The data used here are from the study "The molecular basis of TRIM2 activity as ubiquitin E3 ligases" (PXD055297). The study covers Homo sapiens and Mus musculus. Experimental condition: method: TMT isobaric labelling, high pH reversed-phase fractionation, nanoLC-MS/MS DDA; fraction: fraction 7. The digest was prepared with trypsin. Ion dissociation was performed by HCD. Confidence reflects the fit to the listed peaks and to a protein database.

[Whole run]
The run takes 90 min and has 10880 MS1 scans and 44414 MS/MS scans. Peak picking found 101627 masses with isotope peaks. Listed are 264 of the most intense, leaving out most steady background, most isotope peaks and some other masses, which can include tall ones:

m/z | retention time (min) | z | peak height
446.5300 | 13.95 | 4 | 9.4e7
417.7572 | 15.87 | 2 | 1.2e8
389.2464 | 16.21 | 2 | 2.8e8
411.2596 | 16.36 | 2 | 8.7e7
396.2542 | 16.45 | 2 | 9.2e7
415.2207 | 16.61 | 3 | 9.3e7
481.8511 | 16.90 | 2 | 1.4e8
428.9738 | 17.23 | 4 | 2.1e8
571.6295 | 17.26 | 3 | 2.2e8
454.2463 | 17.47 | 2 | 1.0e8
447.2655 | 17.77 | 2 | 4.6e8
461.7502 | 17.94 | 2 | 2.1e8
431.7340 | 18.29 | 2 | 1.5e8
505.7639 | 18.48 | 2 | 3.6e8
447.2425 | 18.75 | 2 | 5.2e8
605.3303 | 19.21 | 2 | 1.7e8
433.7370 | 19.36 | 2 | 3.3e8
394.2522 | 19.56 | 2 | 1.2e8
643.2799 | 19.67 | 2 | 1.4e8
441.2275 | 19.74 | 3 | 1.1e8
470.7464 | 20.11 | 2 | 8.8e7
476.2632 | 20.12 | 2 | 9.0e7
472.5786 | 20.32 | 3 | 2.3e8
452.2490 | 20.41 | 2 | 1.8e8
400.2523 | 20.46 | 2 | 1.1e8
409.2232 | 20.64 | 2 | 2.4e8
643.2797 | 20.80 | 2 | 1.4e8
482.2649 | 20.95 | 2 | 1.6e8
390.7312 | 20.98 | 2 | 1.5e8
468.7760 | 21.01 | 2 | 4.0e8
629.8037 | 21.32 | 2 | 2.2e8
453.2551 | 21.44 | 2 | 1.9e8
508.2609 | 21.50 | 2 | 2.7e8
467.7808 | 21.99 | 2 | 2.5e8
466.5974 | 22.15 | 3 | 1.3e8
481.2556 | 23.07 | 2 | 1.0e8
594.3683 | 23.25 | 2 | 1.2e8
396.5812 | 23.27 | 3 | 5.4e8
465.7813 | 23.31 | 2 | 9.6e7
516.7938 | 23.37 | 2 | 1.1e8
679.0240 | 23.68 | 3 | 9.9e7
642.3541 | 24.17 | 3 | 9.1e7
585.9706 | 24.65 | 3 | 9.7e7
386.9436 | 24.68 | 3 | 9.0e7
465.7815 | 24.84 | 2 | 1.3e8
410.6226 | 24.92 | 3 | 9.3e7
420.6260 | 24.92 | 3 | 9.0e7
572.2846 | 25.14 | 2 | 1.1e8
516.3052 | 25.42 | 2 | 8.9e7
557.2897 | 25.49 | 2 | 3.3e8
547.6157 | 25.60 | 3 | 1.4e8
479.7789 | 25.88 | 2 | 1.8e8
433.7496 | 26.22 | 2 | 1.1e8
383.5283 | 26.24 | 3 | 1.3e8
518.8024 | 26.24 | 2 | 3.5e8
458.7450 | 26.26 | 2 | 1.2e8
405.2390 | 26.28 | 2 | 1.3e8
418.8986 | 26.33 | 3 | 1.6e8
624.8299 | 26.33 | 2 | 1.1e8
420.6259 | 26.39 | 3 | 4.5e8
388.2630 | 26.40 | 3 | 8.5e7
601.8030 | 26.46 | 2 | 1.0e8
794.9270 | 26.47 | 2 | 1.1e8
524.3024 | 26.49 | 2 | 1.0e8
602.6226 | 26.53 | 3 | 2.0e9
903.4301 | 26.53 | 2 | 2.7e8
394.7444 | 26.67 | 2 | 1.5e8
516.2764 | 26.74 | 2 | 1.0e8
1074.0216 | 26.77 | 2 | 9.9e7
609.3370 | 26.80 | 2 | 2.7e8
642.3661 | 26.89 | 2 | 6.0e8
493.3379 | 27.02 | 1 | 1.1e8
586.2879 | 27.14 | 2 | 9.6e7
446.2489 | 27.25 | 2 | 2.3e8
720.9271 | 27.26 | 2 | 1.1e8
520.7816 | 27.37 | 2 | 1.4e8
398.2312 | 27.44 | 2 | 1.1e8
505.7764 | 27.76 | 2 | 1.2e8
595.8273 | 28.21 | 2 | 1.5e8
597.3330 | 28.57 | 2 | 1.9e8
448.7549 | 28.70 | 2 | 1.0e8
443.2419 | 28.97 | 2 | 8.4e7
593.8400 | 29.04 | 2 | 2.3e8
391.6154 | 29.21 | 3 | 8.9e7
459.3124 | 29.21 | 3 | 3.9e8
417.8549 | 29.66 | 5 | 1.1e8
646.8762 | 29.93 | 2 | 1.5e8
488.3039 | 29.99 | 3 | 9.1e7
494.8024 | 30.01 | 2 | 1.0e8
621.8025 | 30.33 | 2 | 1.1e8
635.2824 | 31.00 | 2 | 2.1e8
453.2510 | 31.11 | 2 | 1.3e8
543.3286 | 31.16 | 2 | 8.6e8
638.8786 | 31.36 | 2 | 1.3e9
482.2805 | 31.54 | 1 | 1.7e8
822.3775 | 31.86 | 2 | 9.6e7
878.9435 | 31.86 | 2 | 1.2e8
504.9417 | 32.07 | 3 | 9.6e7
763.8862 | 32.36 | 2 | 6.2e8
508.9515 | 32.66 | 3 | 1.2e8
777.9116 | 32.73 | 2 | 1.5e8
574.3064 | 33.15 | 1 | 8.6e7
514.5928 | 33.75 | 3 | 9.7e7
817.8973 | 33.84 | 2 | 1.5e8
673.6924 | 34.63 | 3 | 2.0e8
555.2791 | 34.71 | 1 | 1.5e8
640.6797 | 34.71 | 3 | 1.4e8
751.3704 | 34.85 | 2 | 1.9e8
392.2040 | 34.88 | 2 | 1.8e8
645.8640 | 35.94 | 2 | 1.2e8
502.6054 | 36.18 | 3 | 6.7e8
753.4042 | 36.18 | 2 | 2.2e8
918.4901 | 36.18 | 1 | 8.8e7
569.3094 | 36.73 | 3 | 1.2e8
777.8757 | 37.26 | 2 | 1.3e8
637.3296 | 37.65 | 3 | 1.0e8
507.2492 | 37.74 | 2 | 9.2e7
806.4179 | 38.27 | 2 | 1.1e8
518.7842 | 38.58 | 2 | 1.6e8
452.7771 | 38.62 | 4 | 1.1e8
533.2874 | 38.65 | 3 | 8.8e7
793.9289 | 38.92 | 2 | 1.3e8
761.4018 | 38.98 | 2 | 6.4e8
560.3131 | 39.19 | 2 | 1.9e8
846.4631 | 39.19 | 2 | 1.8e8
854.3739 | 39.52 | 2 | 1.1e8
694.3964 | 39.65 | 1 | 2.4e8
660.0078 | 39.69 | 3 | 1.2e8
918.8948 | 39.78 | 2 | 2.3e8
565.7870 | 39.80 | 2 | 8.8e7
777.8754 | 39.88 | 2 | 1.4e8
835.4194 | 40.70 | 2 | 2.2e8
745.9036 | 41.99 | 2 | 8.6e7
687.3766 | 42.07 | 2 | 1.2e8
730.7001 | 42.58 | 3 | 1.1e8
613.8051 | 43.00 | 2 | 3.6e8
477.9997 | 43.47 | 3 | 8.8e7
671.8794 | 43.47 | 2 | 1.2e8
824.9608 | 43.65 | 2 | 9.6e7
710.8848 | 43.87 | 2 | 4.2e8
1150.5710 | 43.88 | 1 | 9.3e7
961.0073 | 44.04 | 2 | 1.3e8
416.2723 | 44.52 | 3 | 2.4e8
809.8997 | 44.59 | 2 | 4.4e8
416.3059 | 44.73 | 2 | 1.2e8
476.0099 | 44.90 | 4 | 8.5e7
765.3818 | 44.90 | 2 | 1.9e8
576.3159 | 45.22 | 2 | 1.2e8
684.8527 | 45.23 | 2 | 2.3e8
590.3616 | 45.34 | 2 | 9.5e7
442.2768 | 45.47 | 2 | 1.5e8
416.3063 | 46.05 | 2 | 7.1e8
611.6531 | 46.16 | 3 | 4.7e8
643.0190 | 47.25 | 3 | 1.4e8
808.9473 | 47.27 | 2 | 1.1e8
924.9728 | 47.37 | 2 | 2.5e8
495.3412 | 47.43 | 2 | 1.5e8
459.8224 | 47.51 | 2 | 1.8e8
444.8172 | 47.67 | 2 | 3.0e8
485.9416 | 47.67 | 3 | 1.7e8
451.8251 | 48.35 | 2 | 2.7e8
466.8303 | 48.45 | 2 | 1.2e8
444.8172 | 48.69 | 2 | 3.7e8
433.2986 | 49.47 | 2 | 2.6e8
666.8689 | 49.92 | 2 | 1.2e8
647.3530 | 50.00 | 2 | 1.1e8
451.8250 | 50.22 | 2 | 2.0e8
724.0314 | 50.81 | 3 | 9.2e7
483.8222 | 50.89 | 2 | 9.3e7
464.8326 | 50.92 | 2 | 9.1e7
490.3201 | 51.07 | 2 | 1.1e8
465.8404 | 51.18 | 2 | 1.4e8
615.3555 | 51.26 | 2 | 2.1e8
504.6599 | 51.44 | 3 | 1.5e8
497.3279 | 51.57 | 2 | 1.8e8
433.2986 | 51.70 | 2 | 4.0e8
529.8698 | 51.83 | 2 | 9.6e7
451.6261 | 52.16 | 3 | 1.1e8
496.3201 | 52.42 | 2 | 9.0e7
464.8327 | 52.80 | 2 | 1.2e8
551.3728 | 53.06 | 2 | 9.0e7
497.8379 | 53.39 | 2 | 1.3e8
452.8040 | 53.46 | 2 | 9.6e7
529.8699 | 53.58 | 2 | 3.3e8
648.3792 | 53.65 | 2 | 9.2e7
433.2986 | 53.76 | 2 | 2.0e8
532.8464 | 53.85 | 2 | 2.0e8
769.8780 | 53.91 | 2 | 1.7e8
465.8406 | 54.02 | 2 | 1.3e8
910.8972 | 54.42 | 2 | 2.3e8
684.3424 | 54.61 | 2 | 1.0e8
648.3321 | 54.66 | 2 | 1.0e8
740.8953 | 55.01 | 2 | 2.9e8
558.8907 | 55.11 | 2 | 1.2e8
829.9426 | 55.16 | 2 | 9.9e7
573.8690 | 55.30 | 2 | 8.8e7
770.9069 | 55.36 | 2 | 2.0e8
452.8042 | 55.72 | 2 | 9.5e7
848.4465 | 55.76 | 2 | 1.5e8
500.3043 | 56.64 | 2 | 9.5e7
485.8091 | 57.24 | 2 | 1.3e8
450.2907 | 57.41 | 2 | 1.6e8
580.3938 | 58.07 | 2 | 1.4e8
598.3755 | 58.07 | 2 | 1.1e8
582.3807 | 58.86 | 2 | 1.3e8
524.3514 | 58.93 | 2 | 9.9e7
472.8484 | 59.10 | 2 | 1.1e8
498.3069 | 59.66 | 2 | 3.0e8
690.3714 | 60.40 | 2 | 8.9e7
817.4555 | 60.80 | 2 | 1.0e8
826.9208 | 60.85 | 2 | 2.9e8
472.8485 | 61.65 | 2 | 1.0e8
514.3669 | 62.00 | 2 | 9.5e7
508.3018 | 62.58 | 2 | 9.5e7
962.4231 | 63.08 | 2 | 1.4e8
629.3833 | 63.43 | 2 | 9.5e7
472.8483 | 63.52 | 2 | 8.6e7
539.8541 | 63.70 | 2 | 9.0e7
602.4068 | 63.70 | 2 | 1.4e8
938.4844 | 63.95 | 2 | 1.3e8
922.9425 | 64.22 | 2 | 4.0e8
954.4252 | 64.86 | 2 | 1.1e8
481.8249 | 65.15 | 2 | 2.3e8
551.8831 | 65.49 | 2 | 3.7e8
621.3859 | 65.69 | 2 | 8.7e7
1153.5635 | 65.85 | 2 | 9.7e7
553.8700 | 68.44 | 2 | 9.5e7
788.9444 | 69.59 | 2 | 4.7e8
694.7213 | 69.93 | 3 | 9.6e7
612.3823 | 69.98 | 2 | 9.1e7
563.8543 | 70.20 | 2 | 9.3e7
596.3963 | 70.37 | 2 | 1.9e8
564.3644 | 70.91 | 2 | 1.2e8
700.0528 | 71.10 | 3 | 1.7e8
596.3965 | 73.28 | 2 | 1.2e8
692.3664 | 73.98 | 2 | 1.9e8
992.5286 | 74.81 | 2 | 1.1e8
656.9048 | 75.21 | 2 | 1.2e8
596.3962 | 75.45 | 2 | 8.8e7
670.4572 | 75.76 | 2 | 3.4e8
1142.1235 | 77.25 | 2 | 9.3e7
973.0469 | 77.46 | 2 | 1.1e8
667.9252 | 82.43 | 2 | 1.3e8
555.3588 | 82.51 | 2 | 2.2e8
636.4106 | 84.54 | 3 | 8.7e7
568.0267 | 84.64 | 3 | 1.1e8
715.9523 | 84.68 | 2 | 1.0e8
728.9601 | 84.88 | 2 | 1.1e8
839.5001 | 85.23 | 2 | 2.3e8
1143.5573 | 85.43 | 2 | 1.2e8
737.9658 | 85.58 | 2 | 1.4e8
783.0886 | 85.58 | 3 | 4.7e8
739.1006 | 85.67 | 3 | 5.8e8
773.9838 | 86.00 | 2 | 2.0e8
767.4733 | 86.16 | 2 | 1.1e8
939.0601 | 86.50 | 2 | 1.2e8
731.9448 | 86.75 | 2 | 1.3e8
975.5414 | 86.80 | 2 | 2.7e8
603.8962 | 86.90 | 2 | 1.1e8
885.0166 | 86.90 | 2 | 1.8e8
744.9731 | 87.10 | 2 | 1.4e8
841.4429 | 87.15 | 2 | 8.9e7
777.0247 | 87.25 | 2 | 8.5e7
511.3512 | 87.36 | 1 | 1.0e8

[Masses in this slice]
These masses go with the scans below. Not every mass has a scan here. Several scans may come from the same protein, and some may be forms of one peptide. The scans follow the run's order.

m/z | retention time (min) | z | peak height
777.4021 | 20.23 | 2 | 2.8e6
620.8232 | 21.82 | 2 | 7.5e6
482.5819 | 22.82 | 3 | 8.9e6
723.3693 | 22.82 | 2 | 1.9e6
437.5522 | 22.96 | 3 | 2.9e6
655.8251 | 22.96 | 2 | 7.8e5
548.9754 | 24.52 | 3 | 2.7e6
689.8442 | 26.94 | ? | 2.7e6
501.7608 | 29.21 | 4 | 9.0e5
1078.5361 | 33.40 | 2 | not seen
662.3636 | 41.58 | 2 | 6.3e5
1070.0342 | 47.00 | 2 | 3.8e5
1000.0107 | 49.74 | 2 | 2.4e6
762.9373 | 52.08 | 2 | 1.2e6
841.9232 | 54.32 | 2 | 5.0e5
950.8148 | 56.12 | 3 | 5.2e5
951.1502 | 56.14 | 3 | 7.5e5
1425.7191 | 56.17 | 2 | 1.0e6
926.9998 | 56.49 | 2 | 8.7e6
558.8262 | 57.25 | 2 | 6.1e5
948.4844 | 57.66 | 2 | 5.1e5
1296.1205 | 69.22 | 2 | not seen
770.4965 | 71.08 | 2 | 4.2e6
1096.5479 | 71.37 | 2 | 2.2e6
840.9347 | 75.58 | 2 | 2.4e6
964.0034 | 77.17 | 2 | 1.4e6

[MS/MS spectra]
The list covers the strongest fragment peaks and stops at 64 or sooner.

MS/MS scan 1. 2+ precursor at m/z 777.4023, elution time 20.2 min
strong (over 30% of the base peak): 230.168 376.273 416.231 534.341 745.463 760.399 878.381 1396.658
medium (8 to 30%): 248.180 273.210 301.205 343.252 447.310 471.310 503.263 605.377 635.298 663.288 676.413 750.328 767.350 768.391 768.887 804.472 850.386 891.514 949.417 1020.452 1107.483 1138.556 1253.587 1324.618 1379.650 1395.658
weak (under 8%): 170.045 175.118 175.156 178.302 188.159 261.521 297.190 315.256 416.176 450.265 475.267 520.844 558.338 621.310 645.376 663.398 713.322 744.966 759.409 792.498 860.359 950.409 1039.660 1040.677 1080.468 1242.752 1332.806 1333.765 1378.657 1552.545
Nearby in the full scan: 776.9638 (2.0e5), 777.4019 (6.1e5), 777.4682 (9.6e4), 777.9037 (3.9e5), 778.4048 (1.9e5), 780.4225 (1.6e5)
Assignments:
ion	m/z
y1+	376.273
y2+	447.310
y3+	534.341
y4+	605.377
y5+	676.413
y6+	804.472
y9+	1138.556
y10+	1253.587
b1+	301.205
b2+	416.231
b3+	503.263
b4+	663.288
b5+	750.328
b6+	878.381
b7+	949.417
b8+	1020.452
b9+	1107.483
a1+	273.210
a3+	475.267
a4+	635.298
a6+	850.386
parent-H2O++	768.391
parent-NH3++	768.887
tag ion	230.168
Assignment: [TMT6plex]-ADSC[Carbamidomethyl]SQAASAK[TMT6plex] - 99%

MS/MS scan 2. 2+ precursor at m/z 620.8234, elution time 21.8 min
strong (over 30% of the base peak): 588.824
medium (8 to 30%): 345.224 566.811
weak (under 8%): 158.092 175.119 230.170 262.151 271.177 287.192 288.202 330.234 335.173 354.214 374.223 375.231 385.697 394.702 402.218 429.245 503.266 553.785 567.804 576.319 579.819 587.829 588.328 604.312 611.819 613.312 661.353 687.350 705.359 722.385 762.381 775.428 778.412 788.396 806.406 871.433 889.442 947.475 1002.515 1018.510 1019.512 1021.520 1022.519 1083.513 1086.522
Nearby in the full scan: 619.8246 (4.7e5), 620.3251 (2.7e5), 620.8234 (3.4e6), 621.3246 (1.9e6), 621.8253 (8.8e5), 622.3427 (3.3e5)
Assignments:
ion	m/z
y1+	175.119
y2+	288.202
b1+	287.192
b2+	402.218
b3+	503.266
b4+	604.312
b5+	705.359
b6+	806.406
y1-NH3+	158.092
y2-NH3+	271.177
y7-CH4SO+	775.428
b5-H2O+	687.350
b6-H2O+	788.396
b7-CH4SO+	889.442
a2+	374.223
a4+	576.319
a6+	778.412
parent-CH4SO++	588.824
parent-H2O++	611.819
tag ion	230.170
Assignment: [TMT6plex]-GDTTTTM[Oxidation]LR - 99%

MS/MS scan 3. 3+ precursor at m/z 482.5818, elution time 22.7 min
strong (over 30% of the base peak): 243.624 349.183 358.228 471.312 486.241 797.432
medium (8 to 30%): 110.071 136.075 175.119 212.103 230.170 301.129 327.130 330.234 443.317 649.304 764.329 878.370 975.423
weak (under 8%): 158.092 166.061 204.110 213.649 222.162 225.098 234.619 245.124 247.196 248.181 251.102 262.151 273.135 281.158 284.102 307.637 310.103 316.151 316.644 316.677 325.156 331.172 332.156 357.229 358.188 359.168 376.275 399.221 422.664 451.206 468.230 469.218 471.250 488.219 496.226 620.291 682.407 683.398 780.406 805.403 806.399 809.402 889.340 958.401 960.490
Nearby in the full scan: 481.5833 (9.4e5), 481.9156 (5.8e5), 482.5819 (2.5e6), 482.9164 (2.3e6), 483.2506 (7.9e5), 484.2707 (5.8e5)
Assignments:
ion	m/z
y1+	175.119
y2+	262.151
y3+	349.183
y4+	486.241
y4++	243.624
y5+	649.304
y5++	325.156
y6+	764.329
y7+	878.370
y8+	975.423
y8++	488.219
b1+	358.228
b2+	471.312
b4+	682.407
b5+	797.432
b6+	960.490
y1-NH3+	158.092
y2-NH3+	245.124
y3-H2O+	331.172
y3-NH3+	332.156
y4-H2O+	468.230
y4-NH3+	469.218
y4-H2O++	234.619
y5-H2O++	316.151
y5-NH3++	316.644
y8-NH3+	958.401
b5-NH3+	780.406
a1+	330.234
a2+	443.317
internal-PN	212.103
internal-HS	225.098
internal-YH-CO	273.135
internal-YH	301.129
internal-PND	327.130
immonium H	110.071
immonium Y	136.075
tag ion	230.170
Assignment: [TMT6plex]-QIPNDYHSSR - 99%

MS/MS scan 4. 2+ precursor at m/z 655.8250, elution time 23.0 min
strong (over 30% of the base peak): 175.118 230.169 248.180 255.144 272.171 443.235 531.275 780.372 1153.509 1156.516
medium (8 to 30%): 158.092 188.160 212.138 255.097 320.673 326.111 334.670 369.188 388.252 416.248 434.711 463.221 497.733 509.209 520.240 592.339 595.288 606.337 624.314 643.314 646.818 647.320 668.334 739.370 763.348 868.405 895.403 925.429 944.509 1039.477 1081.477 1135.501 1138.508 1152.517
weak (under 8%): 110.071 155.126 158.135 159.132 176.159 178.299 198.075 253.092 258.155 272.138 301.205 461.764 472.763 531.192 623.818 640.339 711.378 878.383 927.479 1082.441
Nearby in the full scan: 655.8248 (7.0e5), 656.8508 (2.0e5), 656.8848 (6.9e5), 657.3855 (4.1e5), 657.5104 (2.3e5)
Assignments:
ion	m/z
y1+	175.118
y2+	272.171
y4+	443.235
y6+	643.314
y7+	780.372
y8+	895.403
b1+	416.248
b2+	531.275
b3+	668.334
b4+	739.370
b5+	868.405
b5++	434.711
b6+	925.429
b6++	463.221
b7+	1039.477
b7++	520.240
y1-NH3+	158.092
y2-NH3+	255.144
y3-NH3+	369.188
y7-NH3+	763.348
a1+	388.252
a3+	640.339
a4+	711.378
parent-H2O++	646.818
internal-DH	253.092
immonium H	110.071
tag ion	230.169
parent-H2O++ M+1	647.320
Assignment: [TMT6plex]-WDHAEGNPR - 99%

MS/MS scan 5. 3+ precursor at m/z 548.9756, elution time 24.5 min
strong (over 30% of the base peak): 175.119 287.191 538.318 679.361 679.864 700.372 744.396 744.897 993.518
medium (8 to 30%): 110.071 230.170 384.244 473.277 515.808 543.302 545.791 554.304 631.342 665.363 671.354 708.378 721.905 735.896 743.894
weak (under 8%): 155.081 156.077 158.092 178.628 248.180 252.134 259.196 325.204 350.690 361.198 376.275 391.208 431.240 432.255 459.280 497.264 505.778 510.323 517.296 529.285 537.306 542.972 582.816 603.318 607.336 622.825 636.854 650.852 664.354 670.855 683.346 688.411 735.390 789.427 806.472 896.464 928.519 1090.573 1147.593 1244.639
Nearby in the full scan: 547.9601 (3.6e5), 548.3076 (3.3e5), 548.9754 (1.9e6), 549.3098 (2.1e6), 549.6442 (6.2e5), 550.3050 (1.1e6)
Assignments:
ion	m/z
y1+	175.119
y4+	432.255
y6+	603.318
y7+	700.372
y7++	350.690
y10++	505.778
y11++	554.304
y12++	582.816
y13++	631.342
y14++	679.864
b1+	287.191
b2+	384.244
b4+	538.318
b8++	473.277
b11++	607.336
b12++	650.852
b13++	679.361
y1-NH3+	158.092
y7-NH3+	683.346
y9-NH3+	896.464
y10-NH3+	993.518
y10-NH3++	497.264
y11-NH3+	1090.573
y11-NH3++	545.791
y12-NH3+	1147.593
y13-NH3+	1244.639
y13-NH3++	622.825
y14-NH3++	671.354
b8-NH3+	928.519
b13-NH3++	670.855
a1+	259.196
a4+	510.323
parent-H2O+++	542.972
parent-NH3+++	543.302
internal-PG	155.081
internal-PPG	252.134
tag ion	230.170
Assignment: [TMT6plex]-GPPGPPGRPGNSGIR - 99%

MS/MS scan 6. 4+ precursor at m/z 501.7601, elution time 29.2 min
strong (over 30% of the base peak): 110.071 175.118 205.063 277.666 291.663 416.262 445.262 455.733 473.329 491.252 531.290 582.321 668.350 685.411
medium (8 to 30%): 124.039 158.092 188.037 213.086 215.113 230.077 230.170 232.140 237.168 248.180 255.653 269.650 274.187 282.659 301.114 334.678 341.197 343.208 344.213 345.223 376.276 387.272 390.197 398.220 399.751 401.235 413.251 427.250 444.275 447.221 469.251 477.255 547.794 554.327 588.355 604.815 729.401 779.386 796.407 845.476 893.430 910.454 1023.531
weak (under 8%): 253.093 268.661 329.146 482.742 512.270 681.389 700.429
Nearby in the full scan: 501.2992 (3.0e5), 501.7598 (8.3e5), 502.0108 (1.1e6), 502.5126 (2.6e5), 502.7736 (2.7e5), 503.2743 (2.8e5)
Assignments:
ion	m/z
y1+	175.118
y2+	232.140
y3+	345.223
y4+	416.262
y5+	531.290
y6+	668.350
y6++	334.678
y7+	796.407
y9+	1023.531
y9++	512.270
b2+	344.213
b3+	445.262
b4+	582.321
b4++	291.663
b5+	681.389
b5++	341.197
b6++	398.220
b7+	910.454
b7++	455.733
b8++	491.252
b9++	547.794
b10++	604.815
y1-NH3+	158.092
y2-NH3+	215.113
y7-NH3+	779.386
y7-NH3++	390.197
b3-H2O+	427.250
b4-H2O++	282.659
b7-NH3+	893.430
b7-NH3++	447.221
b8-NH3++	482.742
a4+	554.327
internal-ND	230.077
internal-HD	253.093
internal-NDA	301.114
internal-VND	329.146
immonium H	110.071
tag ion	230.170
Assignment: [TMT6plex]-GGTHVNDALNQHDALGR - 99%

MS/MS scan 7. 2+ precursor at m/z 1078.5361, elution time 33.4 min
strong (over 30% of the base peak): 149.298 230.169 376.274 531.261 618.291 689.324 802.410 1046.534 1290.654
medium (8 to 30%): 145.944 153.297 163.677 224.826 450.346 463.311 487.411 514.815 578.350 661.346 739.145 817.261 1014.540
Assignments:
ion	m/z
y1+	376.274
y2+	463.311
b3+	531.261
b4+	618.291
b5+	689.324
b6+	802.410
tag ion	230.169
Assignment: [TMT6plex]-GEDSALPSSM[Oxidation]GEATNSK[TMT6plex] picked at isotope +1 - 80%; else [TMT6plex]-GEDSALP[Oxidation]SSMGEATNSK[TMT6plex] picked at isotope +1 - 10%

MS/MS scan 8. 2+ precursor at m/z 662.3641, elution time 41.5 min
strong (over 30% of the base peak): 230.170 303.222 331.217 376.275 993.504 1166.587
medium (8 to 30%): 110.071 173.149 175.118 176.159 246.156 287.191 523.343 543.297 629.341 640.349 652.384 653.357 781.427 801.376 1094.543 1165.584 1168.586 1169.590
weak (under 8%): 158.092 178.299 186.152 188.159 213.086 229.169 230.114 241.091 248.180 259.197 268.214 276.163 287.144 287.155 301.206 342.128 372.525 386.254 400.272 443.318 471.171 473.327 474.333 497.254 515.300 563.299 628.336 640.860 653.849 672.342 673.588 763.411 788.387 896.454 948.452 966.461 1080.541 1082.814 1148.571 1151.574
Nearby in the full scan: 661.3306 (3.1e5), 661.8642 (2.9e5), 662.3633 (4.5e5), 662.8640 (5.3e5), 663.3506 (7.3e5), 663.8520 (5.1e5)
Assignments:
ion	m/z
y1+	376.275
y2+	523.343
y3+	652.384
y4+	781.427
y5+	896.454
y6+	993.504
y6++	497.254
b1+	331.217
b3+	543.297
b4+	672.342
b5+	801.376
b6+	948.452
y4-H2O+	763.411
a1+	303.222
a2+	400.272
a3+	515.300
parent-H2O++	653.357
parent-NH3++	653.849
internal-PD	213.086
internal-PDE	342.128
internal-PDEE	471.171
tag ion	230.170
Assignment: [TMT6plex]-TPDEEFK[TMT6plex] - 99%

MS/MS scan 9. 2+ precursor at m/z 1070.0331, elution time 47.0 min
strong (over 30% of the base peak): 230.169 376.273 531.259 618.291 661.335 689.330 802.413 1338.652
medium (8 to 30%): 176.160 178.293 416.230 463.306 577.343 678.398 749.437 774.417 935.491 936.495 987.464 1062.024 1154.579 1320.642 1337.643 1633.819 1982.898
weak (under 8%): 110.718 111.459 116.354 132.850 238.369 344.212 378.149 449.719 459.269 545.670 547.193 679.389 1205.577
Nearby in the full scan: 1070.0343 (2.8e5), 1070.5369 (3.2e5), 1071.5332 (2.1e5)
Assignments:
ion	m/z
y1+	376.273
y2+	463.306
y3+	577.343
y4+	678.398
y5+	749.437
y7+	935.491
y11+	1337.643
b2+	416.230
b3+	531.259
b4+	618.291
b5+	689.330
b6+	802.413
y11-NH3+	1320.642
a5+	661.335
a6+	774.417
tag ion	230.169
y7+ M+1	936.495
Assignment: [TMT6plex]-GEDSALPSSMGEATNSK[TMT6plex] - 99%

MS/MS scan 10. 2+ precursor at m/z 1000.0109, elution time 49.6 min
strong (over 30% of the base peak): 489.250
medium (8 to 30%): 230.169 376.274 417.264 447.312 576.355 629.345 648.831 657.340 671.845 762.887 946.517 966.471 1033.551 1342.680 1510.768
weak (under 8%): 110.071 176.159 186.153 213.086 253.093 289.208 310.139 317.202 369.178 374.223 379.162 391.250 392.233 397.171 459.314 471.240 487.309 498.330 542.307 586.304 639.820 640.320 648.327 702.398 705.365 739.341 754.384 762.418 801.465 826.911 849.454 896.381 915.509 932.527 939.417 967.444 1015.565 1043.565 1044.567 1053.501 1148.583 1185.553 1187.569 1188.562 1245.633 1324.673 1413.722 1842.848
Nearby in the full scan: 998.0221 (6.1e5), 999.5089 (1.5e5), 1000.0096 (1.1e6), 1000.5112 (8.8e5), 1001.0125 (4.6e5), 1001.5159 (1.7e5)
Assignments:
ion	m/z
y1+	376.274
y2+	447.312
y3+	576.355
y6+	946.517
y7+	1033.551
y8+	1148.583
y9+	1245.633
y10+	1342.680
y10++	671.845
y11+	1413.722
y12+	1510.768
b1+	317.202
b2+	374.223
b3+	489.250
b4+	586.304
b5+	657.340
b8+	966.471
b9+	1053.501
y10-H2O+	1324.673
b3-H2O+	471.240
a1+	289.208
a5+	629.345
internal-DP	213.086
internal-PPD	310.139
internal-PPDS	397.171
tag ion	230.169
Assignment: [TMT6plex]-SGDPAPPDSPSWEAK[TMT6plex] - 99%

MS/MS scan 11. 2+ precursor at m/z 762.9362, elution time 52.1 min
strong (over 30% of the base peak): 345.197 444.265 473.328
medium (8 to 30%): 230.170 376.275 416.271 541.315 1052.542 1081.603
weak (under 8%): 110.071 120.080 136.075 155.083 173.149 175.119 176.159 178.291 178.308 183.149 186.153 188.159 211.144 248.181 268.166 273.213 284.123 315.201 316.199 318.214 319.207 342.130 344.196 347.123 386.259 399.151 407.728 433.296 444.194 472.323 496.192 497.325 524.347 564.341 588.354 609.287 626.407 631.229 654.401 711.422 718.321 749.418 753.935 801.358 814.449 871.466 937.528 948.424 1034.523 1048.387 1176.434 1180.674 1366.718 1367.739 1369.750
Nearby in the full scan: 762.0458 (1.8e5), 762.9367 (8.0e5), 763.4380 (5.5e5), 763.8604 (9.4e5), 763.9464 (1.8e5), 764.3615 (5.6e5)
Assignments:
ion	m/z
y1+	376.275
y2+	473.328
y3+	588.354
y5+	814.449
y5++	407.728
y6+	871.466
y8+	1081.603
y9+	1180.674
b1+	345.197
b2+	444.265
b3+	541.315
b4+	654.401
b5+	711.422
b8+	1052.542
a2+	416.271
a4+	626.407
parent-H2O++	753.935
internal-GP	155.083
internal-PL-CO	183.149
internal-PL	211.144
internal-PLG	268.166
internal-GPE	284.123
internal-PED	342.130
internal-GPED	399.151
internal-PLGPED	609.287
tag ion	230.170
Assignment: [TMT6plex]-DVPLGPEDPK[TMT6plex] - 99%

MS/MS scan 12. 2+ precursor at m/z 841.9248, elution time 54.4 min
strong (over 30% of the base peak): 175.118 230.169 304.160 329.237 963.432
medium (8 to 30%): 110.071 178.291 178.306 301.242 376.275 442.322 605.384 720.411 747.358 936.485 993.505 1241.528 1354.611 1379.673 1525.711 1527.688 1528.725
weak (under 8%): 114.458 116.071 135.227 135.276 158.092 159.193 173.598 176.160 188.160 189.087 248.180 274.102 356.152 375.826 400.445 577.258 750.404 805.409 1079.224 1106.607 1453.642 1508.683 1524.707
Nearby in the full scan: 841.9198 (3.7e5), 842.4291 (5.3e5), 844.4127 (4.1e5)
Assignments:
ion	m/z
y1+	175.118
y2+	304.160
y5+	577.258
y7+	747.358
y9+	963.432
y11+	1241.528
y12+	1354.611
b1+	329.237
b2+	442.322
b3+	605.384
b4+	720.411
b6+	936.485
b7+	993.505
b8+	1106.607
b11+	1379.673
y1-NH3+	158.092
a1+	301.242
internal-SEG	274.102
tag ion	230.169
Assignment: [TMT6plex]-VLYDSEGLSADER - 99%

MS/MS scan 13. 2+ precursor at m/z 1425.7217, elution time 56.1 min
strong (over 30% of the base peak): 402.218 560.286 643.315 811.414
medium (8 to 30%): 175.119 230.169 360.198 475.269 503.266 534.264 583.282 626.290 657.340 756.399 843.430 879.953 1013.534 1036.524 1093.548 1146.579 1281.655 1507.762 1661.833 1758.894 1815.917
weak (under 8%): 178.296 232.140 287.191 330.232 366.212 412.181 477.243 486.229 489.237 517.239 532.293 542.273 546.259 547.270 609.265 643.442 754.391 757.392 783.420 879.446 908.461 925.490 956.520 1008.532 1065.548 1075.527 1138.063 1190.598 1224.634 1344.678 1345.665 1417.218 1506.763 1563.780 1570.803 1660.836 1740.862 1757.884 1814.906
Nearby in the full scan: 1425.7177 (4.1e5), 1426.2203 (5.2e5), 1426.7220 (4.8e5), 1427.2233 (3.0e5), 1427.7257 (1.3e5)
Assignments:
ion	m/z
y1+	175.119
y2+	232.140
y3+	360.198
y4+	489.237
y5+	546.259
y6+	643.315
y7+	756.399
y8+	843.430
y9+	956.520
y10+	1013.534
y12+	1224.634
y13+	1281.655
y15+	1506.763
y16+	1563.780
y17+	1660.836
y18+	1757.884
y18++	879.446
y19+	1814.906
b1+	287.191
b2+	402.218
b3+	503.266
b4+	560.286
b5+	657.340
b6+	754.391
b7+	811.414
b8+	908.461
b9+	1036.524
b10+	1093.548
b11+	1190.598
b13+	1344.678
y6-NH3+	626.290
y18-NH3+	1740.862
b4-H2O+	542.273
b10-H2O+	1075.527
a3+	475.269
a4+	532.293
a7+	783.420
a9+	1008.532
a10+	1065.548
parent-NH3++	1417.218
internal-PGEQ	412.181
internal-PPGPQ	477.243
internal-PPGPQG	534.264
tag ion	230.169
y15+ M+1	1507.762
y17+ M+1	1661.833
y18+ M+1	1758.894
y19+ M+1	1815.917
Assignment: [TMT6plex]-GDTGPPGPQGPPGPQGPNGLSIPGEQGR - 99%

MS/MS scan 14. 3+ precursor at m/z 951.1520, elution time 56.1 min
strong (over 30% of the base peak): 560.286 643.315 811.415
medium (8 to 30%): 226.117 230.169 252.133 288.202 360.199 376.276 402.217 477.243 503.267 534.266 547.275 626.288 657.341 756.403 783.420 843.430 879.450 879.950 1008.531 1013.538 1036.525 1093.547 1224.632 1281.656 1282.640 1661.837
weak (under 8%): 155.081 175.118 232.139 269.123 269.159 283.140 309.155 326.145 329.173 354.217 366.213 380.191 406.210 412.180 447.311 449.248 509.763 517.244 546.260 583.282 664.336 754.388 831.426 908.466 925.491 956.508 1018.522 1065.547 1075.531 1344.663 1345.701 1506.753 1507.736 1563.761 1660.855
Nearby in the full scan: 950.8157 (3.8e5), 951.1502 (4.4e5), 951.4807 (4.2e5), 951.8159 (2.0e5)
Assignments:
ion	m/z
y1+	175.118
y2+	232.139
y3+	360.199
y5+	546.260
y6+	643.315
y7+	756.403
y8+	843.430
y9+	956.508
y10+	1013.538
y12+	1224.632
y13+	1281.656
y15+	1506.753
y17+	1660.855
y18++	879.450
y27++	1282.640
b2+	402.217
b3+	503.267
b4+	560.286
b5+	657.341
b6+	754.388
b7+	811.415
b8+	908.466
b9+	1036.525
b10+	1093.547
b13+	1344.663
y6-NH3+	626.288
b9-H2O+	1018.522
b10-H2O+	1075.531
a7+	783.420
a9+	1008.531
a10+	1065.547
internal-GP	155.081
internal-PQ	226.117
internal-GPP	252.133
internal-GPN	269.123
internal-GPQ	283.140
internal-GPPG	309.155
internal-GPNG	326.145
internal-PGPQ	380.191
internal-PGEQ	412.180
internal-PPGPQ	477.243
internal-PPGPQG	534.266
tag ion	230.169
y18++ M+1	879.950
Assignment: [TMT6plex]-GDTGPPGPQGPPGPQGPNGLSIPGEQGR picked at isotope +1 - 99%

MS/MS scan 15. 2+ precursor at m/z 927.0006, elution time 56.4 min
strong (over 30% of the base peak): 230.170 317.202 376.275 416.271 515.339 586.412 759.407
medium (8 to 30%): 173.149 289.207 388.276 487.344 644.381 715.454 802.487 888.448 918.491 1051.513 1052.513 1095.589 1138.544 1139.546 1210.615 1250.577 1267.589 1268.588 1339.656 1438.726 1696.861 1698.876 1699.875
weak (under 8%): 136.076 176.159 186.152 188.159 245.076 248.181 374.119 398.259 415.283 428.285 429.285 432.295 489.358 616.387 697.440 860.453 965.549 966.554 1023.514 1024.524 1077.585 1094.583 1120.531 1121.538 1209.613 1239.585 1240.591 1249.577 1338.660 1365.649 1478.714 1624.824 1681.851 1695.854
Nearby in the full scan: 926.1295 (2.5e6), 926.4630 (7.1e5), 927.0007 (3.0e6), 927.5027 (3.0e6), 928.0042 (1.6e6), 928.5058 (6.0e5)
Assignments:
ion	m/z
y1+	376.275
y2+	489.358
y3+	586.412
y4+	715.454
y5+	802.487
y6+	965.549
y7+	1094.583
y8+	1209.613
y9+	1338.660
b1+	317.202
b2+	416.271
b3+	515.339
b4+	644.381
b5+	759.407
b6+	888.448
b7+	1051.513
b8+	1138.544
b9+	1267.589
y4-H2O+	697.440
b2-H2O+	398.259
b8-H2O+	1120.531
b9-H2O+	1249.577
a1+	289.207
a2+	388.276
a3+	487.344
a4+	616.387
a6+	860.453
a7+	1023.514
a9+	1239.585
parent-NH3++	918.491
internal-ED	245.076
internal-EDE	374.119
immonium Y	136.076
tag ion	230.170
y6+ M+1	966.554
a7+ M+1	1024.524
b8+ M+1	1139.546
a9+ M+1	1240.591
Assignment: [TMT6plex]-SVVEDEYSEPLK[TMT6plex] - 99%

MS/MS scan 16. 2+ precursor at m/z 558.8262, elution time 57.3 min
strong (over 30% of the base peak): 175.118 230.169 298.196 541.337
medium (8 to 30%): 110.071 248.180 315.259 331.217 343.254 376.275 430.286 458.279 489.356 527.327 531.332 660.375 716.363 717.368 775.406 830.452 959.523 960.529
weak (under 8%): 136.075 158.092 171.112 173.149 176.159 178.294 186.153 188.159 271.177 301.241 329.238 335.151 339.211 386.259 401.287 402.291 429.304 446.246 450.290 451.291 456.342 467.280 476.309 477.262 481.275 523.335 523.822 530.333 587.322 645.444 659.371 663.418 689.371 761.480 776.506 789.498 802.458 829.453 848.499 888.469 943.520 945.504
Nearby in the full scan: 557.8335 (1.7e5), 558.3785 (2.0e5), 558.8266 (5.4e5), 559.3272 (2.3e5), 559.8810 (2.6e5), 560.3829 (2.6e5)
Assignments:
ion	m/z
y1+	175.118
y3+	401.287
y4+	530.333
y5+	659.371
b1+	343.254
b2+	458.279
b3+	587.322
b4+	716.363
b5+	829.453
y1-NH3+	158.092
y2-NH3+	271.177
a1+	315.259
a2+	430.286
tag ion	230.169
Assignment: [TMT6plex]-LDEELIR - 85%

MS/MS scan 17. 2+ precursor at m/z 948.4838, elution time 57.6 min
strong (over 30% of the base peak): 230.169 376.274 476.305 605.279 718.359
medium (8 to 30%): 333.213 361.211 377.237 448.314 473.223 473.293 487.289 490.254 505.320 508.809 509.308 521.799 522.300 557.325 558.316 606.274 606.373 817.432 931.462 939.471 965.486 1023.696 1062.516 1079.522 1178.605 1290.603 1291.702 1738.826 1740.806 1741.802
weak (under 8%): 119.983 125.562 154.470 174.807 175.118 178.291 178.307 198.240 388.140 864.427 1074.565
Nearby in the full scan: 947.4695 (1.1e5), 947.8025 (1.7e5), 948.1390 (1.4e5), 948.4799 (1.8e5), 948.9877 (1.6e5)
Assignments:
ion	m/z
y1+	376.274
y2+	505.320
y3+	606.373
y6+	965.486
y7+	1079.522
y8+	1178.605
y9+	1291.702
b1+	361.211
b2+	490.254
b3+	605.279
b4+	718.359
b5+	817.432
b6+	931.462
b9+	1290.603
y7-NH3+	1062.516
a1+	333.213
parent-H2O++	939.471
tag ion	230.169
Assignment: [TMT6plex]-MEDIVNTEETEK[TMT6plex] - 99%

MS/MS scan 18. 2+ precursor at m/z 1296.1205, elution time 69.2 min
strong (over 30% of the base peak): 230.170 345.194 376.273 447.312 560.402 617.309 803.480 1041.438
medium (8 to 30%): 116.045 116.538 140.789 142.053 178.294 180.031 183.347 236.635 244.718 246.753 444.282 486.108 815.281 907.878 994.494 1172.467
Assignments:
ion	m/z
y1+	376.273
y2+	447.312
y3+	560.402
y5+	803.480
b1+	345.194
b4+	617.309
b7+	1041.438
tag ion	230.170
Assignment: [TMT6plex]-DQGSYTC[Carbamidomethyl]MASTELDQDLAK[TMT6plex] - 90%

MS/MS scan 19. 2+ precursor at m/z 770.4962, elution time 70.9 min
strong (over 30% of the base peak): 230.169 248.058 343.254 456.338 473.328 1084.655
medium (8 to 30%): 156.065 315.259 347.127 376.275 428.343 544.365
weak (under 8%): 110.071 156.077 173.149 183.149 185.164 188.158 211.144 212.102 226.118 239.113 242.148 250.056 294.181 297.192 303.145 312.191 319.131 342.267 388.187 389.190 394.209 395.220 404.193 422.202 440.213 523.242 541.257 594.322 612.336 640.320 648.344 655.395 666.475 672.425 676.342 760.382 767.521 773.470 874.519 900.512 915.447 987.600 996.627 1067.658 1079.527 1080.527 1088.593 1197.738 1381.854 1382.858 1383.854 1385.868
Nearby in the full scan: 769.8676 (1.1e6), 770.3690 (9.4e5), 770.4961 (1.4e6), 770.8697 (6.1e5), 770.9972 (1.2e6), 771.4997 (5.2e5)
Assignments:
ion	m/z
y1+	376.275
y2+	473.328
y3+	544.365
y4+	672.425
y5+	773.470
y6+	874.519
y7+	987.600
y8+	1084.655
y9+	1197.738
b1+	343.254
b2+	456.338
b4+	666.475
b5+	767.521
b7+	996.627
b8+	1067.658
y4-NH3+	655.395
a1+	315.259
a2+	428.343
internal-IP-CO	183.149
internal-IP	211.144
internal-PLT-H2O	294.181
internal-PLT	312.191
internal-PLTTQA	612.336
tag ion	230.169
Assignment: [TMT6plex]-LIPLTTQAPK[TMT6plex] - 99%

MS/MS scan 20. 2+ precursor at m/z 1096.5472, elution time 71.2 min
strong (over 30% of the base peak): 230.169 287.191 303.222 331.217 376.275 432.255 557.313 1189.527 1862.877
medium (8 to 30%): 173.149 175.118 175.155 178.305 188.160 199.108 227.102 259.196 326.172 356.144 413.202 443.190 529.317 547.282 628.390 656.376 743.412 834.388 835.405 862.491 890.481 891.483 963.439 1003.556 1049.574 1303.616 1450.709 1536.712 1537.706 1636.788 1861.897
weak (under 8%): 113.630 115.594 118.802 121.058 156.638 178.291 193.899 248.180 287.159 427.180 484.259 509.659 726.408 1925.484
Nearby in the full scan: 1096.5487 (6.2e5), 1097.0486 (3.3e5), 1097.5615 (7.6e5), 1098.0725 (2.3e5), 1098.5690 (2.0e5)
Assignments:
ion	m/z
y1+	175.118
y4+	432.255
y5+	547.282
y8+	834.388
y9+	963.439
y11+	1189.527
y14+	1536.712
b1+	331.217
b3+	557.313
b4+	656.376
b5+	743.412
b6+	890.481
b7+	1003.556
b15+	1861.897
a1+	303.222
a3+	529.317
internal-PE-CO	199.108
internal-PE	227.102
internal-PEV	326.172
internal-PEE	356.144
internal-PEVS	413.202
internal-PEEA	427.180
tag ion	230.169
y14+ M+1	1537.706
Assignment: [TMT6plex]-TPEVSFLPEEASEDTGVR - 99%

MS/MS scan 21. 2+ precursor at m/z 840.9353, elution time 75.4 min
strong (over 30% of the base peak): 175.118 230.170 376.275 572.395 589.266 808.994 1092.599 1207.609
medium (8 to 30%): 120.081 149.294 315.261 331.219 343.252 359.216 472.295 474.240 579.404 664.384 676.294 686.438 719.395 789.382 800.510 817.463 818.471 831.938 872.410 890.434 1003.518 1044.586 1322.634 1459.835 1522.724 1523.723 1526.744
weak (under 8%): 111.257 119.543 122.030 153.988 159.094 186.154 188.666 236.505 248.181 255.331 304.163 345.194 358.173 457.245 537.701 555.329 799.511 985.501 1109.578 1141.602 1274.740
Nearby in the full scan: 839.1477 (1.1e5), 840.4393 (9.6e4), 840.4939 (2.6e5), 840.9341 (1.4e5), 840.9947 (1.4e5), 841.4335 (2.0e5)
Assignments:
ion	m/z
y1+	175.118
y2+	304.163
y10+	1092.599
y12+	1322.634
b1+	359.216
b2+	474.240
b3+	589.266
b4+	676.294
b5+	789.382
b6+	890.434
b7+	1003.518
b9+	1207.609
y3-NH3+	358.173
y4-NH3+	457.245
b6-H2O+	872.410
b7-H2O+	985.501
a1+	331.219
parent-H2O++	831.938
immonium F	120.081
tag ion	230.170
Assignment: [TMT6plex]-EDDSLTIFGVAER - 99%

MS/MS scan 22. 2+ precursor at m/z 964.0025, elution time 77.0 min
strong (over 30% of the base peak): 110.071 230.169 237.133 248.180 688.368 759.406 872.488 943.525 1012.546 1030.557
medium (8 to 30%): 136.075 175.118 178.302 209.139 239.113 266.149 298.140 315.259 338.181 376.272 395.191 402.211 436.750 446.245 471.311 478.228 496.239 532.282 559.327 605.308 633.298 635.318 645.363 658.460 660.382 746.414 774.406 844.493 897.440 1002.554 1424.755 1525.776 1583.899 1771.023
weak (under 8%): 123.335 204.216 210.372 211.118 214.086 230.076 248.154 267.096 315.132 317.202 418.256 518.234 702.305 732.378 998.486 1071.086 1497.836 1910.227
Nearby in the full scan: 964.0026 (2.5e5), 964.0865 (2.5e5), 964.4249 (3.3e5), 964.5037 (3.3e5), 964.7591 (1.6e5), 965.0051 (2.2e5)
Assignments:
ion	m/z
y3+	402.211
y8+	897.440
b1+	317.202
b2+	446.245
b3+	559.327
b4+	688.368
b5+	759.406
b6+	872.488
b7+	943.525
b8+	1030.557
b12+	1424.755
b13+	1525.776
y14-H2O++	732.378
b8-H2O+	1012.546
a6+	844.493
internal-HV-CO	209.139
internal-TH-CO	211.118
internal-HV	237.133
internal-TH	239.113
internal-PPA	266.149
internal-PAE	298.140
internal-THV	338.181
internal-PPAE	395.191
internal-PPAET	496.239
internal-PPAETH	633.298
immonium H	110.071
tag ion	230.169
Assignment: [TMT6plex]-SELEAIASPPAETHVF - 99%

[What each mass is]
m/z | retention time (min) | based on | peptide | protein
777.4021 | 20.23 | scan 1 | [TMT6plex]-ADSC[Carbamidomethyl]SQAASAK[TMT6plex] | Scaf1
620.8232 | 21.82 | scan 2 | [TMT6plex]-GDTTTTM[Oxidation]LR | Col12a1
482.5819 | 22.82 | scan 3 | [TMT6plex]-QIPNDYHSSR | Col12a1
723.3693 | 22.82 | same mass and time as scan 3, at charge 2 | [TMT6plex]-QIPNDYHSSR | Col12a1
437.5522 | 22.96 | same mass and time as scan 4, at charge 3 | [TMT6plex]-WDHAEGNPR | Col12a1
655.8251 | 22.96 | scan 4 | [TMT6plex]-WDHAEGNPR | Col12a1
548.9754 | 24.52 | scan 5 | [TMT6plex]-GPPGPPGRPGNSGIR | Col12a1
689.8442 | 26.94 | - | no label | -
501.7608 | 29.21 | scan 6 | [TMT6plex]-GGTHVNDALNQHDALGR | Rad54l2
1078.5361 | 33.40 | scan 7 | [TMT6plex]-GEDSALPSSM[Oxidation]GEATNSK[TMT6plex] picked at isotope +1 (site uncertain) | Rad54l2
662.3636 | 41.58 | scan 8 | [TMT6plex]-TPDEEFK[TMT6plex] | Col12a1
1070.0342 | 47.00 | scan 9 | [TMT6plex]-GEDSALPSSMGEATNSK[TMT6plex] | Rad54l2
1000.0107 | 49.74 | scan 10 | [TMT6plex]-SGDPAPPDSPSWEAK[TMT6plex] | Scaf1
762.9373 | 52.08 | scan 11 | [TMT6plex]-DVPLGPEDPK[TMT6plex] | Nfasc
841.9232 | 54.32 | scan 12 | [TMT6plex]-VLYDSEGLSADER | Scaf1
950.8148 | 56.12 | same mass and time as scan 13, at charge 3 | [TMT6plex]-GDTGPPGPQGPPGPQGPNGLSIPGEQGR | Col12a1
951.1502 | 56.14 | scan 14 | [TMT6plex]-GDTGPPGPQGPPGPQGPNGLSIPGEQGR picked at isotope +1 | Col12a1
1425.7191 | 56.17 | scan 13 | [TMT6plex]-GDTGPPGPQGPPGPQGPNGLSIPGEQGR | Col12a1
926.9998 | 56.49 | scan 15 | [TMT6plex]-SVVEDEYSEPLK[TMT6plex] | Col12a1
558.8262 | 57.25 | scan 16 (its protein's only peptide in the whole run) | [TMT6plex]-LDEELIR | Fbxl3 (or a close relative) (rests on one peptide)
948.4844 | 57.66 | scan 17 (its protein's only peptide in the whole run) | [TMT6plex]-MEDIVNTEETEK[TMT6plex] | Cenpp (rests on one peptide)
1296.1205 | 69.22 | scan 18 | [TMT6plex]-DQGSYTC[Carbamidomethyl]MASTELDQDLAK[TMT6plex] | Nfasc
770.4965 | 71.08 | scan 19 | [TMT6plex]-LIPLTTQAPK[TMT6plex] | Col12a1
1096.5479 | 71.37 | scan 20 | [TMT6plex]-TPEVSFLPEEASEDTGVR | Scaf1
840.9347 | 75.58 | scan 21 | [TMT6plex]-EDDSLTIFGVAER | Nfasc
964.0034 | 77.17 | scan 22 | [TMT6plex]-SELEAIASPPAETHVF | Col12a1

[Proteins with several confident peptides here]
- Scans 1, 10, 12 and 20: 4 peptides of Splicing factor, arginine/serine-rich 19 (Scaf1, Q5U4C3). These scans cover residues 510-524, 687-699, 894-904 and 948-965 of its 1256 residues.
- Scans 2, 3, 4, 5, 8, 13, 14, 15, 19 and 22: 9 peptides of Collagen alpha-1(XII) chain (Col12a1, Q60847). These scans cover residues 582-597, 863-871, 1456-1467, 1602-1608, 1746-1755, 1866-1874, 2782-2809, 2931-2940 and 3023-3037 of its 3120 residues.
- Scans 6, 7 and 9: 2 peptides of Helicase ARIP4 (Rad54l2, Q99NG0). These scans cover residues 230-246 and 665-681 of its 1466 residues.
- Scans 11, 18 and 21: 3 peptides of Neurofascin (Nfasc, Q810U3). These scans cover residues 573-604 and 1146-1155 of its 1240 residues.